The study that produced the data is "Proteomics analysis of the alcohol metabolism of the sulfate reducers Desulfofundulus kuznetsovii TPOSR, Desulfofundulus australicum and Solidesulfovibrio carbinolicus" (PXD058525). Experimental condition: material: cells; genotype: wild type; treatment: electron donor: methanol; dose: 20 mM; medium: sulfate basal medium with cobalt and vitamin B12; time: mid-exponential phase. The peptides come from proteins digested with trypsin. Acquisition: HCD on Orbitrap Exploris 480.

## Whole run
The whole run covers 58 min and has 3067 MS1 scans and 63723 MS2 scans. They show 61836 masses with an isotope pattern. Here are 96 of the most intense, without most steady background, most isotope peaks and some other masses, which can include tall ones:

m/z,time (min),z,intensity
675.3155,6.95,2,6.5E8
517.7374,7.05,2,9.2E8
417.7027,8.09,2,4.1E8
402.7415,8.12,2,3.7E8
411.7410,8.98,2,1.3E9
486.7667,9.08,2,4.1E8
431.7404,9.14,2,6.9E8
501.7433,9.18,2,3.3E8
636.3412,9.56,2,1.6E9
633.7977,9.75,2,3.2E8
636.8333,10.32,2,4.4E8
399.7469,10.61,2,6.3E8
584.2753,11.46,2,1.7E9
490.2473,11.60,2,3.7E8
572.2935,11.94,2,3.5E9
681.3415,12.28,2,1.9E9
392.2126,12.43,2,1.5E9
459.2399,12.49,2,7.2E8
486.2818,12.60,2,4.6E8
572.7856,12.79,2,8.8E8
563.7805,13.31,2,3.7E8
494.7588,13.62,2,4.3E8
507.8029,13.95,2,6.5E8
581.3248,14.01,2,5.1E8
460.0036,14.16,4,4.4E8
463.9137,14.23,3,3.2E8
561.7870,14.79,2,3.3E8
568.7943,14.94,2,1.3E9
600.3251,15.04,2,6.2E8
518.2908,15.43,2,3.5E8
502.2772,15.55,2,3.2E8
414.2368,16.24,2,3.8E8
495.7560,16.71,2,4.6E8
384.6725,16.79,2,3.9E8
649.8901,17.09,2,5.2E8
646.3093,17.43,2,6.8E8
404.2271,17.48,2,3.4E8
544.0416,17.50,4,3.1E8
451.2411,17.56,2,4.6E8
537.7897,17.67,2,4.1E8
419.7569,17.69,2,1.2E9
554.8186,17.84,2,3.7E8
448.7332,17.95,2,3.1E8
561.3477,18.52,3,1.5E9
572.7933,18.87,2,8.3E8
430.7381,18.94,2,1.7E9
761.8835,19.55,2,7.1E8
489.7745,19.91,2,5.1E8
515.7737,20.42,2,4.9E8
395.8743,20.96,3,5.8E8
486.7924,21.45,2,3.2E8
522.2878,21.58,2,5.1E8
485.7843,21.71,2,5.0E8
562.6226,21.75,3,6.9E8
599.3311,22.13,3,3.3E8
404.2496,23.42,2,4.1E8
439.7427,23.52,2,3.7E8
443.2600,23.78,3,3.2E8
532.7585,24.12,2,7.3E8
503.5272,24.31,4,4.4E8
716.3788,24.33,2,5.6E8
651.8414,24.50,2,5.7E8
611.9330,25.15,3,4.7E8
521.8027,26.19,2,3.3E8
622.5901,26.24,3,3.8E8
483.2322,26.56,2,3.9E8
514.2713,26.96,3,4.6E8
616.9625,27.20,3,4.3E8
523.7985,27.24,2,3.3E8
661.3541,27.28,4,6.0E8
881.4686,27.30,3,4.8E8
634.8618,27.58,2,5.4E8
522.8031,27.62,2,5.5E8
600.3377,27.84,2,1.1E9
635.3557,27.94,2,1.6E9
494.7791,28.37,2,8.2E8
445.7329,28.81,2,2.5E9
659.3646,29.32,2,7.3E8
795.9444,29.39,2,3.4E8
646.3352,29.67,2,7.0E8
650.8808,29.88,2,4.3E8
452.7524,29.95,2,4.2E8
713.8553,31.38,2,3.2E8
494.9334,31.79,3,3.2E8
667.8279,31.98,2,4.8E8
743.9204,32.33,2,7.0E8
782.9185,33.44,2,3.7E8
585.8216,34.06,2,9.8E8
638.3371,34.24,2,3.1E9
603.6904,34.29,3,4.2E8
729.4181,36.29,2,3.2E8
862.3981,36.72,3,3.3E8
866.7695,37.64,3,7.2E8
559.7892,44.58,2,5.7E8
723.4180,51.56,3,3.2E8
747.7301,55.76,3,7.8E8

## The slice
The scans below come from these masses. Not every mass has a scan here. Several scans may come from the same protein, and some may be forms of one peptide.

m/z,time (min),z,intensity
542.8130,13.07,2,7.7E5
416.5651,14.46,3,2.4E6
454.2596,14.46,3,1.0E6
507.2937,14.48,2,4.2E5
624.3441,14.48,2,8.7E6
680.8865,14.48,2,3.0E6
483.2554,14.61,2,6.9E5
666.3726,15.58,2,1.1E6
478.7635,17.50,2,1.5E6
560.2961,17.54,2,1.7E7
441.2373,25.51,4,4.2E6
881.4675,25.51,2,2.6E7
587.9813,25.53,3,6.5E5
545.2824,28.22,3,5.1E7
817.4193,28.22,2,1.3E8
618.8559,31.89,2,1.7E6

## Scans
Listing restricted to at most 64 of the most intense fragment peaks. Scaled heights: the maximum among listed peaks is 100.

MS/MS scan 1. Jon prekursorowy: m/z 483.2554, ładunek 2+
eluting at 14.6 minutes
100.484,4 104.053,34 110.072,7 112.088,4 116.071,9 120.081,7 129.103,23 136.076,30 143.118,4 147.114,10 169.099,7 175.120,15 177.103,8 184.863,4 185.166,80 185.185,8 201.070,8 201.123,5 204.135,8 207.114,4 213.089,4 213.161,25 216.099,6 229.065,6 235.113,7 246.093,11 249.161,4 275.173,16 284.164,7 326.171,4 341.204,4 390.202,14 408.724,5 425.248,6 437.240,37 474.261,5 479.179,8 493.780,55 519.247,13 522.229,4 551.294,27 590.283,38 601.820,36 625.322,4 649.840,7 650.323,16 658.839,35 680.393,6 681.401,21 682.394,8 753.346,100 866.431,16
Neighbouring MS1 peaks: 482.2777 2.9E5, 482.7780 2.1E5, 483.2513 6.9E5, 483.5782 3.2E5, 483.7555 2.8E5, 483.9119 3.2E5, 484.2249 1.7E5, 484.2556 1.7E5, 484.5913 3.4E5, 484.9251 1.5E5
Peaks accounted for:
| m/z | ion |
|---|---|
| 147.114 | y1 |
| 204.135 | y2 |
| 275.173 | y3 |
| 390.202 | y4 |
| 519.247 | y5 |
| 590.283 | y6 |
| 753.346 | y7 |
| 866.431 | y8 |
| 213.161 | b2 |
| 129.103 | y1-H2O |
| 185.166 | a2 |
| 479.179 | internal YAED |
| 136.076 | Imm-Y |
Interpretation: VLYAEDAGK (prob. 99%)

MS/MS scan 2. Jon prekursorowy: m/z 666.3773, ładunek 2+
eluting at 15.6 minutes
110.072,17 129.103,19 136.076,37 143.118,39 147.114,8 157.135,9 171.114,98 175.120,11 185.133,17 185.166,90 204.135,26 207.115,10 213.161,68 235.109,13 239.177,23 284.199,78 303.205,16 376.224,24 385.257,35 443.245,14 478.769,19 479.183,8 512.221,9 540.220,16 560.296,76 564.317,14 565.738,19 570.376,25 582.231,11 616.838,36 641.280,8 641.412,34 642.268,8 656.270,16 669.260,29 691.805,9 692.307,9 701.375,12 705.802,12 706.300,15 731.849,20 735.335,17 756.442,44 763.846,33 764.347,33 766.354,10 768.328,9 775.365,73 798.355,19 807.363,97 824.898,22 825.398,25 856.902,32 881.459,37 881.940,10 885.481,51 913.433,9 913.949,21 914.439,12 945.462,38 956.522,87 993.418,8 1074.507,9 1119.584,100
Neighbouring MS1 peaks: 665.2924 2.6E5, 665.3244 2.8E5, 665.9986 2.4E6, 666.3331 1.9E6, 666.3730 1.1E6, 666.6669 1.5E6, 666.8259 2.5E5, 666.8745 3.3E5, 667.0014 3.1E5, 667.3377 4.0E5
Relative to scan 1, this peptide measures about 366.24 Da heavier. Shared peaks include scan 1's b2. Shifted by that mass: scan 1's y2 to 570.376 (y5 here), y3 to 641.412 (y6 here), y4 to 756.442 (y7 here), y5 to 885.481 (y8 here), y6 to 956.522 (y9 here).
Peaks accounted for:
| m/z | ion |
|---|---|
| 175.120 | y1 |
| 385.257 | y3 |
| 570.376 | y5 |
| 641.412 | y6 |
| 756.442 | y7 |
| 885.481 | y8 |
| 443.245 | y8++ |
| 956.522 | y9 |
| 478.769 | y9++ |
| 1119.584 | y10 |
| 560.296 | y10++ |
| 616.838 | y11++ |
| 213.161 | b2 |
| 376.224 | b3 |
| 185.166 | a2 |
| 207.115 | internal YA-CO |
| 235.109 | internal YA |
| 479.183 | internal YAED |
| 136.076 | Imm-Y |
Interpretation: VLYAEDAGKPLR (prob. 99%)
Probable second peptide in the scan: VALVSGGGSGHEPM[+15.9949]HGGFVGK, charge 3, m/z 666.00; its peaks: y1 147.114, b2 171.114, y2 204.135, b3 284.199, y3 303.205, y6 564.317, y7 701.375, y9 945.462, y10 1074.507

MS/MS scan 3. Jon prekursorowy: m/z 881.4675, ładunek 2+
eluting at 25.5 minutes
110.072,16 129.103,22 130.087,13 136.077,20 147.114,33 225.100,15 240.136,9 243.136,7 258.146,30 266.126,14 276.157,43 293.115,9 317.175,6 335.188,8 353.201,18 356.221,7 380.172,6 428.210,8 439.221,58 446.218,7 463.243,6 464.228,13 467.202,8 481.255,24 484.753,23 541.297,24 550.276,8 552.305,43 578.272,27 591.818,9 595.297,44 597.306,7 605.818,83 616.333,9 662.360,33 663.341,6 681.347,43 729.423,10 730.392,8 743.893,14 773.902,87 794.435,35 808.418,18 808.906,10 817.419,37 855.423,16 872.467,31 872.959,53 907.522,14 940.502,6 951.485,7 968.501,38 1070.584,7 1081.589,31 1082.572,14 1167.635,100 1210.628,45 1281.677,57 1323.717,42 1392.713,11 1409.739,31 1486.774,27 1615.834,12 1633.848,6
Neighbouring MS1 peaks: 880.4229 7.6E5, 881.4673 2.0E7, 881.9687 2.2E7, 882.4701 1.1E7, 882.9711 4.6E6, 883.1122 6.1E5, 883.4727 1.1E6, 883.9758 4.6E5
Peaks accounted for:
| m/z | ion |
|---|---|
| 147.114 | y1 |
| 276.157 | y2 |
| 439.221 | y3 |
| 552.305 | y4 |
| 681.347 | y5 |
| 794.435 | y6 |
| 907.522 | y7 |
| 1070.584 | y8 |
| 1167.635 | y9 |
| 1281.677 | y10 |
| 1409.739 | y11 |
| 773.902 | y12++ |
| 817.419 | y13++ |
| 481.255 | b4 |
| 595.297 | b5 |
| 855.423 | b7 |
| 428.210 | b7++ |
| 968.501 | b8 |
| 484.753 | b8++ |
| 1081.589 | b9 |
| 541.297 | b9++ |
| 1210.628 | b10 |
| 605.818 | b10++ |
| 1323.717 | b11 |
| 662.360 | b11++ |
| 1486.774 | b12 |
| 743.893 | b12++ |
| 1615.834 | b13 |
| 808.418 | b13++ |
| 129.103 | y1-H2O |
| 130.087 | y1-NH3 |
| 258.146 | y2-H2O |
| 663.341 | y5-H2O |
| 1392.713 | y11-NH3 |
| 808.906 | y13-NH3++ |
| 335.188 | b3-H2O |
| 463.243 | b4-H2O |
| 464.228 | b4-NH3 |
| 578.272 | b5-NH3 |
| 597.306 | b10-NH3++ |
| 940.502 | a8 |
| 872.467 | parent-H2O++ |
| 872.959 | parent-NH3++ |
| 225.100 | internal SH |
| 243.136 | internal IE |
| 266.126 | internal HQ |
| 293.115 | internal YE |
| 356.221 | internal IIE |
| 380.172 | internal HQN |
| 467.202 | internal SHQN |
| 616.333 | internal PYIIE |
| 729.423 | internal PYIIEL |
| 110.072 | Imm-H |
| 136.077 | Imm-Y |
Interpretation: KSHQNPYIIELYEK (prob. 99%)

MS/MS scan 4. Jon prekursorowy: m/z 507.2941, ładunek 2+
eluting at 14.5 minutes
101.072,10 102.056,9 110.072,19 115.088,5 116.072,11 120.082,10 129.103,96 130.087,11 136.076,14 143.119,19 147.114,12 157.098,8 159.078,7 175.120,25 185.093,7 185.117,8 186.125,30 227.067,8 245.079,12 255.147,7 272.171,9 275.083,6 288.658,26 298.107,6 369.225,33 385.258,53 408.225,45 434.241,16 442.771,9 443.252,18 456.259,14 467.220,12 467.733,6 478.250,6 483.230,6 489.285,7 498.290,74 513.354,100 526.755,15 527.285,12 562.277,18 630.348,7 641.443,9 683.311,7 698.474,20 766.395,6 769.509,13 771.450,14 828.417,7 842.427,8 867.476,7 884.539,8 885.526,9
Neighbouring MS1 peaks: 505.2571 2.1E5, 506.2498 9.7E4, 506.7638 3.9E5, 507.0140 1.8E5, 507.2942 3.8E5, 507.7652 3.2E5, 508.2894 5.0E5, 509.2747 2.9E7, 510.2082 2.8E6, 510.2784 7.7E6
Peaks accounted for:
| m/z | ion |
|---|---|
| 147.114 | y1 |
| 513.354 | y4 |
| 641.443 | y5 |
| 698.474 | y6 |
| 769.509 | y7 |
| 385.258 | y7++ |
| 884.539 | y8 |
| 442.771 | y8++ |
| 245.079 | b2 |
| 867.476 | b8 |
| 434.241 | b8++ |
| 129.103 | y1-H2O |
| 130.087 | y1-NH3 |
| 227.067 | b2-H2O |
| 298.107 | b3-H2O |
| 102.056 | a1 |
| 498.290 | parent-H2O++ |
Interpretation: EDAGKPLRK (prob. 99%)

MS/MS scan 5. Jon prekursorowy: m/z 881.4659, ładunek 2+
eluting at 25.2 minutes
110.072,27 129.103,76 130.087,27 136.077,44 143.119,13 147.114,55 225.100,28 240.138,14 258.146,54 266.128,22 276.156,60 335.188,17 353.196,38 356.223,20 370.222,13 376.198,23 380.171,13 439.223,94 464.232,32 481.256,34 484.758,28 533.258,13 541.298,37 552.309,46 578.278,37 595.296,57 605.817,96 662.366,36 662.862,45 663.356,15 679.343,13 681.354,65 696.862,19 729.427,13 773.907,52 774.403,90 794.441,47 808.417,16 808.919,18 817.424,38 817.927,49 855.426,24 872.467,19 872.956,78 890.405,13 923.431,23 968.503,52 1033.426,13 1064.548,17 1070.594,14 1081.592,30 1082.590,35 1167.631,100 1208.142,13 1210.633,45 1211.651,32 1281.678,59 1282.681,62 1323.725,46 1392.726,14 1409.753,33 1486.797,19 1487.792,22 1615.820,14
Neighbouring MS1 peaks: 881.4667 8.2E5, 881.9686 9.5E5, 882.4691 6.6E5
Same precursor as scan 3 and at about the same time. Shared peaks include scan 3's y5, y6, y8, y9, y10, y11, y12++ and y13++.
Peaks accounted for:
| m/z | ion |
|---|---|
| 147.114 | y1 |
| 276.156 | y2 |
| 439.223 | y3 |
| 552.309 | y4 |
| 681.354 | y5 |
| 794.441 | y6 |
| 1070.594 | y8 |
| 1167.631 | y9 |
| 1281.678 | y10 |
| 1409.753 | y11 |
| 773.907 | y12++ |
| 817.424 | y13++ |
| 353.196 | b3 |
| 481.256 | b4 |
| 595.296 | b5 |
| 855.426 | b7 |
| 968.503 | b8 |
| 484.758 | b8++ |
| 1081.592 | b9 |
| 541.298 | b9++ |
| 1210.633 | b10 |
| 605.817 | b10++ |
| 1323.725 | b11 |
| 662.366 | b11++ |
| 1486.797 | b12 |
| 1615.820 | b13 |
| 808.417 | b13++ |
| 129.103 | y1-H2O |
| 130.087 | y1-NH3 |
| 258.146 | y2-H2O |
| 1392.726 | y11-NH3 |
| 696.862 | y11-NH3++ |
| 808.919 | y13-NH3++ |
| 335.188 | b3-H2O |
| 464.232 | b4-NH3 |
| 578.278 | b5-NH3 |
| 1064.548 | b9-NH3 |
| 872.467 | parent-H2O++ |
| 872.956 | parent-NH3++ |
| 225.100 | internal SH |
| 266.128 | internal HQ |
| 356.223 | internal IIE |
| 380.171 | internal HQN |
| 729.427 | internal PYIIEL |
| 110.072 | Imm-H |
| 136.077 | Imm-Y |
| 662.862 | b11++ M+1 |
| 774.403 | y12++ M+1 |
| 817.927 | y13++ M+1 |
| 1082.590 | b9 M+1 |
| 1282.681 | y10 M+1 |
| 1487.792 | b12 M+1 |
Interpretation: KSHQNPYIIELYEK (prob. 99%)

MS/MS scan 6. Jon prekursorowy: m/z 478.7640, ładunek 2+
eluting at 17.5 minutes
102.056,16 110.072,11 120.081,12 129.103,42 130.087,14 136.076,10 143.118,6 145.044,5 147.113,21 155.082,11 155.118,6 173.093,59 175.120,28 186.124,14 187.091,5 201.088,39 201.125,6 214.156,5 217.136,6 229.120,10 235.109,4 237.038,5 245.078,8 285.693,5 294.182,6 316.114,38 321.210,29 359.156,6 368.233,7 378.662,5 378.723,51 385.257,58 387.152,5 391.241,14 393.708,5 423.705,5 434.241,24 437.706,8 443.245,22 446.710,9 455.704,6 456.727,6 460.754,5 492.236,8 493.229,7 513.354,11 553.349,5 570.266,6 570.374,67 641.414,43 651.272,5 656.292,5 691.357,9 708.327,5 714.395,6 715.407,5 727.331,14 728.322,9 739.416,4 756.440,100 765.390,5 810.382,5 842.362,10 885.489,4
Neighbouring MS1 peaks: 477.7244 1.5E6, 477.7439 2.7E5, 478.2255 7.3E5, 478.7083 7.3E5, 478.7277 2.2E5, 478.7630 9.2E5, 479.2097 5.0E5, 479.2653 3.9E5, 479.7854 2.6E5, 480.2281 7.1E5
Against scan 2, the neutral mass is about 375.23 Da lighter. The peaks in common include that scan's y1, y3, y5, y6, y7, y8 and y8++.
Peaks accounted for:
| m/z | ion |
|---|---|
| 175.120 | y1 |
| 385.257 | y3 |
| 513.354 | y4 |
| 570.374 | y5 |
| 285.693 | y5++ |
| 641.414 | y6 |
| 321.210 | y6++ |
| 756.440 | y7 |
| 378.723 | y7++ |
| 885.489 | y8 |
| 443.245 | y8++ |
| 201.088 | b2 |
| 316.114 | b3 |
| 387.152 | b4 |
| 368.233 | y3-NH3 |
| 553.349 | y5-NH3 |
| 739.416 | y7-NH3 |
| 434.241 | y8-H2O++ |
| 173.093 | a2 |
| 359.156 | a4 |
| 186.124 | internal GK |
| 245.078 | internal ED |
| 102.056 | Imm-E |
Interpretation: AEDAGKPLR (prob. 99%)

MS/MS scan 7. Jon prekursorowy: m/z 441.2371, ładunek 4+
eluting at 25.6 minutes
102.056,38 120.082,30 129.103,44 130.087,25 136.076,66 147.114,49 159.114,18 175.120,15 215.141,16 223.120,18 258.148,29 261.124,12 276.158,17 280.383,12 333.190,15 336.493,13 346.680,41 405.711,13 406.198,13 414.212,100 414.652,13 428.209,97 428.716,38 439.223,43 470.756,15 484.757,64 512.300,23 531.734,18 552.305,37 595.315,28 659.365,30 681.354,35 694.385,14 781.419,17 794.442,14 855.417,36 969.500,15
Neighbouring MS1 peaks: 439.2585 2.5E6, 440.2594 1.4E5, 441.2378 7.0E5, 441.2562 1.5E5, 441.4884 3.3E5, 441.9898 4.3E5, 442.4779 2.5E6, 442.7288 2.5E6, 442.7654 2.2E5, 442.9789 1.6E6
Same neutral mass as scan 3, at another charge and at about the same time. Shared peaks include that scan's b7++, b8++, y1, y2, y3, y4, y5 and y6.
Peaks accounted for:
| m/z | ion |
|---|---|
| 147.114 | y1 |
| 276.158 | y2 |
| 439.223 | y3 |
| 552.305 | y4 |
| 681.354 | y5 |
| 794.442 | y6 |
| 346.680 | b6++ |
| 855.417 | b7 |
| 428.209 | b7++ |
| 484.757 | b8++ |
| 129.103 | y1-H2O |
| 130.087 | y1-NH3 |
| 258.148 | y2-H2O |
| 261.124 | internal PY |
| 406.198 | internal ELY |
| 102.056 | Imm-E |
| 136.076 | Imm-Y |
Interpretation: KSHQNPYIIELYEK (prob. 99%)

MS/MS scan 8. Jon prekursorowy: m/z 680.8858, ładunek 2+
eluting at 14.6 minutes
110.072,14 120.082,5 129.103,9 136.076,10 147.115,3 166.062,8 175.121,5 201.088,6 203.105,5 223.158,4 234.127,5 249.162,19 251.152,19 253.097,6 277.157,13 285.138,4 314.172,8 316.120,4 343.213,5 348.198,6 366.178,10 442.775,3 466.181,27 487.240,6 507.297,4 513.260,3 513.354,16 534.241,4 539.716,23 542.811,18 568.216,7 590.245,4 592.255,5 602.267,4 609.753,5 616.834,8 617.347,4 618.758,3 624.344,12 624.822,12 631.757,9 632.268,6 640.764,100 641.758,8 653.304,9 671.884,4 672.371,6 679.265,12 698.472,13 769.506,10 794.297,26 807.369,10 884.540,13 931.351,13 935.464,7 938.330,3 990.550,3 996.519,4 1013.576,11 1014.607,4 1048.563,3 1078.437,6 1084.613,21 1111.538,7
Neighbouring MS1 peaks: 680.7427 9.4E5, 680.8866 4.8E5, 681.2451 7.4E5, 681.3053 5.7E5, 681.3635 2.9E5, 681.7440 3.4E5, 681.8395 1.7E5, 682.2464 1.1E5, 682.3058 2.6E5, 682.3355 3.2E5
Relative to scan 4, the neutral mass is about 347.18 Da heavier. The two peak together, so the shorter may have broken off the longer in the ion source. Recurring here: scan 4's y1, y4, y6, y7, y8 and y8++. Moved by the same mass: that scan's b2 to 592.255 (b5 here).
Peaks accounted for:
| m/z | ion |
|---|---|
| 147.115 | y1 |
| 513.354 | y4 |
| 698.472 | y6 |
| 769.506 | y7 |
| 884.540 | y8 |
| 442.775 | y8++ |
| 1013.576 | y9 |
| 507.297 | y9++ |
| 1084.613 | y10 |
| 542.811 | y10++ |
| 624.344 | y11++ |
| 277.157 | b2 |
| 348.198 | b3 |
| 592.255 | b5 |
| 129.103 | y1-H2O |
| 249.162 | a2 |
| 671.884 | parent-H2O++ |
| 672.371 | parent-NH3++ |
| 136.076 | Imm-Y |
Interpretation: LYAEDAGKPLRK (prob. 99%)

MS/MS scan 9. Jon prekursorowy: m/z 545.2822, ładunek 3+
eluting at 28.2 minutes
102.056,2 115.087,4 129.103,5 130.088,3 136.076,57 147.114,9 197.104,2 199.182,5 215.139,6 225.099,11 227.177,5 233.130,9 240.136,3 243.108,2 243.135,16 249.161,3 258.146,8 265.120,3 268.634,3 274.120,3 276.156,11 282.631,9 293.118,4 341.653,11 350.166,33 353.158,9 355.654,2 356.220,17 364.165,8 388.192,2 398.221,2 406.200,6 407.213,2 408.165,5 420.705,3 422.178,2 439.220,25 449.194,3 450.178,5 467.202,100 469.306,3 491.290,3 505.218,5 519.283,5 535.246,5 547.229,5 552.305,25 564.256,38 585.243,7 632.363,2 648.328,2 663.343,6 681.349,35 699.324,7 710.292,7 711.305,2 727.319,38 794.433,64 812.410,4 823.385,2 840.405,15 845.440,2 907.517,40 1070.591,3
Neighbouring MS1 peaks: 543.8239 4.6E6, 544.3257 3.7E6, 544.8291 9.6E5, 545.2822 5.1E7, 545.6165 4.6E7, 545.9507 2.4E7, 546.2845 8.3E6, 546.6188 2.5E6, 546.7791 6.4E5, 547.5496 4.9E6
Against scan 5, the neutral mass is about 128.09 Da lighter. The peaks in common include that scan's y1, y2, y3, y4, y5, y6 and y8. Moved by the same mass: that scan's b3 to 225.099 (b2 here), b4 to 353.158 (b3 here), b5 to 467.202 (b4 here), b7 to 727.319 (b6 here), b8 to 840.405 (b7 here).
Peaks accounted for:
| m/z | ion |
|---|---|
| 147.114 | y1 |
| 276.156 | y2 |
| 439.220 | y3 |
| 552.305 | y4 |
| 681.349 | y5 |
| 794.433 | y6 |
| 907.517 | y7 |
| 1070.591 | y8 |
| 225.099 | b2 |
| 353.158 | b3 |
| 467.202 | b4 |
| 564.256 | b5 |
| 282.631 | b5++ |
| 727.319 | b6 |
| 364.165 | b6++ |
| 840.405 | b7 |
| 420.705 | b7++ |
| 129.103 | y1-H2O |
| 130.088 | y1-NH3 |
| 258.146 | y2-H2O |
| 663.343 | y5-H2O |
| 449.194 | b4-H2O |
| 450.178 | b4-NH3 |
| 547.229 | b5-NH3 |
| 274.120 | b5-NH3++ |
| 710.292 | b6-NH3 |
| 355.654 | b6-NH3++ |
| 823.385 | b7-NH3 |
| 197.104 | a2 |
| 699.324 | a6 |
| 812.410 | a7 |
| 199.182 | internal II-CO |
| 215.139 | internal IE-CO |
| 227.177 | internal II |
| 243.108 | internal QN |
| 243.135 | internal IE |
| 356.220 | internal IIE |
| 388.192 | internal ELY-H2O |
| 406.200 | internal ELY |
| 469.306 | internal IIEL |
| 519.283 | internal YIIE |
| 535.246 | internal ELYE |
| 102.056 | Imm-E |
| 136.076 | Imm-Y |
Interpretation: SHQNPYIIELYEK (prob. 99%)

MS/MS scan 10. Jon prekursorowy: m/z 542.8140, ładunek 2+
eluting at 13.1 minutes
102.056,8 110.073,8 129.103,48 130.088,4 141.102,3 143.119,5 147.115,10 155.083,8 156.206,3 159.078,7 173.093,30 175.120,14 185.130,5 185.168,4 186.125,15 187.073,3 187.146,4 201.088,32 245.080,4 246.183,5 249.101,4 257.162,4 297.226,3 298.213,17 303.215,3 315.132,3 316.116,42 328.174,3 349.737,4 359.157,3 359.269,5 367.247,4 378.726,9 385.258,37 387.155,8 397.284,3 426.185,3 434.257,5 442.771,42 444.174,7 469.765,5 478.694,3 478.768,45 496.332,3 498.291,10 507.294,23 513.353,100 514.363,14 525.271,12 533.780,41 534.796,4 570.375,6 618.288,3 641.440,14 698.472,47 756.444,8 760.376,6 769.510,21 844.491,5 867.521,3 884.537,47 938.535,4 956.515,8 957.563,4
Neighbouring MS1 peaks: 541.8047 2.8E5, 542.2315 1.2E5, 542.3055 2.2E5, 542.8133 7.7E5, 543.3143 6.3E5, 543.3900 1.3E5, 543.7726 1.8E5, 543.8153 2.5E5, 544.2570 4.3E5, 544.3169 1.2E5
Relative to scan 4, this peptide measures about 71.04 Da heavier. Shared peaks include scan 4's y1, y4, y5, y6, y7, y7++, y8 and y8++. Shifted by that mass, divided by the ion's charge: scan 4's b2 to 316.116 (b3 here), b8++ to 469.765 (b9++ here).
Peaks accounted for:
| m/z | ion |
|---|---|
| 147.115 | y1 |
| 303.215 | y2 |
| 513.353 | y4 |
| 641.440 | y5 |
| 698.472 | y6 |
| 349.737 | y6++ |
| 769.510 | y7 |
| 385.258 | y7++ |
| 884.537 | y8 |
| 442.771 | y8++ |
| 507.294 | y9++ |
| 201.088 | b2 |
| 316.116 | b3 |
| 387.155 | b4 |
| 444.174 | b5 |
| 469.765 | b9++ |
| 129.103 | y1-H2O |
| 130.088 | y1-NH3 |
| 496.332 | y4-NH3 |
| 867.521 | y8-NH3 |
| 434.257 | y8-NH3++ |
| 498.291 | y9-H2O++ |
| 173.093 | a2 |
| 359.157 | a4 |
| 159.078 | internal DA-CO |
| 186.125 | internal GK |
| 187.073 | internal DA |
| 245.080 | internal ED |
| 257.162 | internal AGK |
| 367.247 | internal PLR |
| 102.056 | Imm-E |
Interpretation: AEDAGKPLRK (prob. 99%)

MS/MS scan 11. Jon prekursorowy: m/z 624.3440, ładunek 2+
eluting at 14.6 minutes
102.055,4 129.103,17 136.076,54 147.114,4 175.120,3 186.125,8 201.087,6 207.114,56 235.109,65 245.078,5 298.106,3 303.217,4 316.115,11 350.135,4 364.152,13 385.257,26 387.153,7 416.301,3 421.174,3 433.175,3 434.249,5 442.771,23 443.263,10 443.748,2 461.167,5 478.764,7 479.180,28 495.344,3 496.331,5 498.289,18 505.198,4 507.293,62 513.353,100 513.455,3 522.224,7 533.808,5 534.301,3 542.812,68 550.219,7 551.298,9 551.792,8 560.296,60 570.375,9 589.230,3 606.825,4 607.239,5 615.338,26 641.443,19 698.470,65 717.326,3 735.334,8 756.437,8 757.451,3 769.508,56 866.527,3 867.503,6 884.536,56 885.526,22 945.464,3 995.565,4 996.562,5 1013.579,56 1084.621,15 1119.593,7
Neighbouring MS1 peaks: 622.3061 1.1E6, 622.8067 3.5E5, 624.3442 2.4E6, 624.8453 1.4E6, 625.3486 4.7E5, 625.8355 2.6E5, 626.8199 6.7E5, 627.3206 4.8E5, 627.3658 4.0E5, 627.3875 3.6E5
Compared with scan 8, the neutral mass is about 113.08 Da lighter. The two peak together, so the shorter may have broken off the longer in the ion source. Shared peaks include that scan's y6, y7, y8, y8++, y9, y9++, y10 and y10++. Shifted by that mass: scan 8's b3 to 235.109 (b2 here), b5 to 479.180 (b4 here).
Peaks accounted for:
| m/z | ion |
|---|---|
| 147.114 | y1 |
| 303.217 | y2 |
| 416.301 | y3 |
| 513.353 | y4 |
| 641.443 | y5 |
| 698.470 | y6 |
| 769.508 | y7 |
| 385.257 | y7++ |
| 884.536 | y8 |
| 442.771 | y8++ |
| 1013.579 | y9 |
| 507.293 | y9++ |
| 1084.621 | y10 |
| 542.812 | y10++ |
| 235.109 | b2 |
| 364.152 | b3 |
| 479.180 | b4 |
| 550.219 | b5 |
| 607.239 | b6 |
| 735.334 | b7 |
| 945.464 | b9 |
| 129.103 | y1-H2O |
| 495.344 | y4-H2O |
| 496.331 | y4-NH3 |
| 866.527 | y8-H2O |
| 867.503 | y8-NH3 |
| 995.565 | y9-H2O |
| 498.289 | y9-H2O++ |
| 533.808 | y10-H2O++ |
| 534.301 | y10-NH3++ |
| 461.167 | b4-H2O |
| 589.230 | b6-H2O |
| 717.326 | b7-H2O |
| 207.114 | a2 |
| 522.224 | a5 |
| 615.338 | parent-H2O++ |
| 186.125 | internal GK |
| 201.087 | internal AE |
| 245.078 | internal ED |
| 298.106 | internal AED-H2O |
| 316.115 | internal AED |
| 387.153 | internal AEDA |
| 102.055 | Imm-E |
| 136.076 | Imm-Y |
| 996.562 | y9-H2O M+1 |
Interpretation: YAEDAGKPLRK (prob. 99%)

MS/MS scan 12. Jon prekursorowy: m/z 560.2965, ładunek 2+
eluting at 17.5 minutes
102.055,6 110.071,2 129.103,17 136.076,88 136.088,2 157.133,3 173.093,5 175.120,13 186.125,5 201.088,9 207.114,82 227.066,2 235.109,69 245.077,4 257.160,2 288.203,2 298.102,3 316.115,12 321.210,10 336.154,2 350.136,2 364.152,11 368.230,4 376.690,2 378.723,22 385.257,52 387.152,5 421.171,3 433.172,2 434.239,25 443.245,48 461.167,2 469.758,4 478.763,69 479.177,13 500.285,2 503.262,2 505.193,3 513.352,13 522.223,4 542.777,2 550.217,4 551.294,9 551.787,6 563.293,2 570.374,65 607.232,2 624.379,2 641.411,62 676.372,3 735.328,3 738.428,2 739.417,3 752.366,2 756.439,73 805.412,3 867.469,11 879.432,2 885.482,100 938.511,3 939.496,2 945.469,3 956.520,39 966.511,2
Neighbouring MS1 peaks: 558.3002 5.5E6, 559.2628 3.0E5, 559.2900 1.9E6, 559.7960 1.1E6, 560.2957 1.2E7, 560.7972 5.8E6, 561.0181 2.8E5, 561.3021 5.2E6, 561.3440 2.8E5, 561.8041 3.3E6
Against scan 11, the neutral mass is about 128.10 Da lighter. Recurring here: that scan's b2, b3, b4, b5, b6, b7 and b9. Shifted by that mass: scan 11's y2 to 175.120 (y1 here), y3 to 288.203 (y2 here), y4 to 385.257 (y3 here), y5 to 513.352 (y4 here), y6 to 570.374 (y5 here).
Peaks accounted for:
| m/z | ion |
|---|---|
| 175.120 | y1 |
| 288.203 | y2 |
| 385.257 | y3 |
| 513.352 | y4 |
| 570.374 | y5 |
| 641.411 | y6 |
| 321.210 | y6++ |
| 756.439 | y7 |
| 378.723 | y7++ |
| 885.482 | y8 |
| 443.245 | y8++ |
| 956.520 | y9 |
| 478.763 | y9++ |
| 235.109 | b2 |
| 364.152 | b3 |
| 479.177 | b4 |
| 550.217 | b5 |
| 607.232 | b6 |
| 735.328 | b7 |
| 945.469 | b9 |
| 368.230 | y3-NH3 |
| 624.379 | y6-NH3 |
| 738.428 | y7-H2O |
| 739.417 | y7-NH3 |
| 867.469 | y8-H2O |
| 434.239 | y8-H2O++ |
| 938.511 | y9-H2O |
| 939.496 | y9-NH3 |
| 469.758 | y9-H2O++ |
| 461.167 | b4-H2O |
| 207.114 | a2 |
| 336.154 | a3 |
| 522.223 | a5 |
| 551.294 | parent-H2O++ |
| 551.787 | parent-NH3++ |
| 173.093 | internal AE-CO |
| 186.125 | internal GK |
| 201.088 | internal AE |
| 227.066 | internal ED-H2O |
| 245.077 | internal ED |
| 257.160 | internal AGK |
| 298.102 | internal AED-H2O |
| 316.115 | internal AED |
| 387.152 | internal AEDA |
| 102.055 | Imm-E |
| 136.076 | Imm-Y |
Interpretation: YAEDAGKPLR (prob. 99%)

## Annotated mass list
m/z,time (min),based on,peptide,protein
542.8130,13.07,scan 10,AEDAGKPLRK,NADH:ubiquinone oxidoreductase (A0A4V0YQC9)
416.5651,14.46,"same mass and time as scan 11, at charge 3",YAEDAGKPLRK,NADH:ubiquinone oxidoreductase (A0A4V0YQC9)
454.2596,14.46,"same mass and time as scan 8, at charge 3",LYAEDAGKPLRK,NADH:ubiquinone oxidoreductase (A0A4V0YQC9)
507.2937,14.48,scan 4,EDAGKPLRK,NADH:ubiquinone oxidoreductase (A0A4V0YQC9)
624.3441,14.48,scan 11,YAEDAGKPLRK,NADH:ubiquinone oxidoreductase (A0A4V0YQC9)
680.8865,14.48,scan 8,LYAEDAGKPLRK,NADH:ubiquinone oxidoreductase (A0A4V0YQC9)
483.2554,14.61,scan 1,VLYAEDAGK,NADH:ubiquinone oxidoreductase (A0A4V0YQC9)
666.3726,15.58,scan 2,VLYAEDAGKPLR,NADH:ubiquinone oxidoreductase (A0A4V0YQC9)
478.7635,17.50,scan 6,AEDAGKPLR,NADH:ubiquinone oxidoreductase (A0A4V0YQC9)
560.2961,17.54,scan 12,YAEDAGKPLR,NADH:ubiquinone oxidoreductase (A0A4V0YQC9)
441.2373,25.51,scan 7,KSHQNPYIIELYEK,NADH:ubiquinone oxidoreductase (A0A4V0YQC9)
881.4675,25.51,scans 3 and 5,KSHQNPYIIELYEK,NADH:ubiquinone oxidoreductase (A0A4V0YQC9)
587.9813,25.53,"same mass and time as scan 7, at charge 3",KSHQNPYIIELYEK,NADH:ubiquinone oxidoreductase (A0A4V0YQC9)
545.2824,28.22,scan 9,SHQNPYIIELYEK,NADH:ubiquinone oxidoreductase (A0A4V0YQC9)
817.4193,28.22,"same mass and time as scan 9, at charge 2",SHQNPYIIELYEK,NADH:ubiquinone oxidoreductase (A0A4V0YQC9)
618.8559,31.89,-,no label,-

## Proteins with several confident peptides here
- Scans 1, 2, 3, 4, 5, 6, 7, 8, 9, 10, 11 and 12: 10 peptides of NADH:ubiquinone oxidoreductase (C3Y92_00840, A0A4V0YQC9, Solidesulfovibrio carbinolicus). These scans cover residues 536-561 of its 585 residues.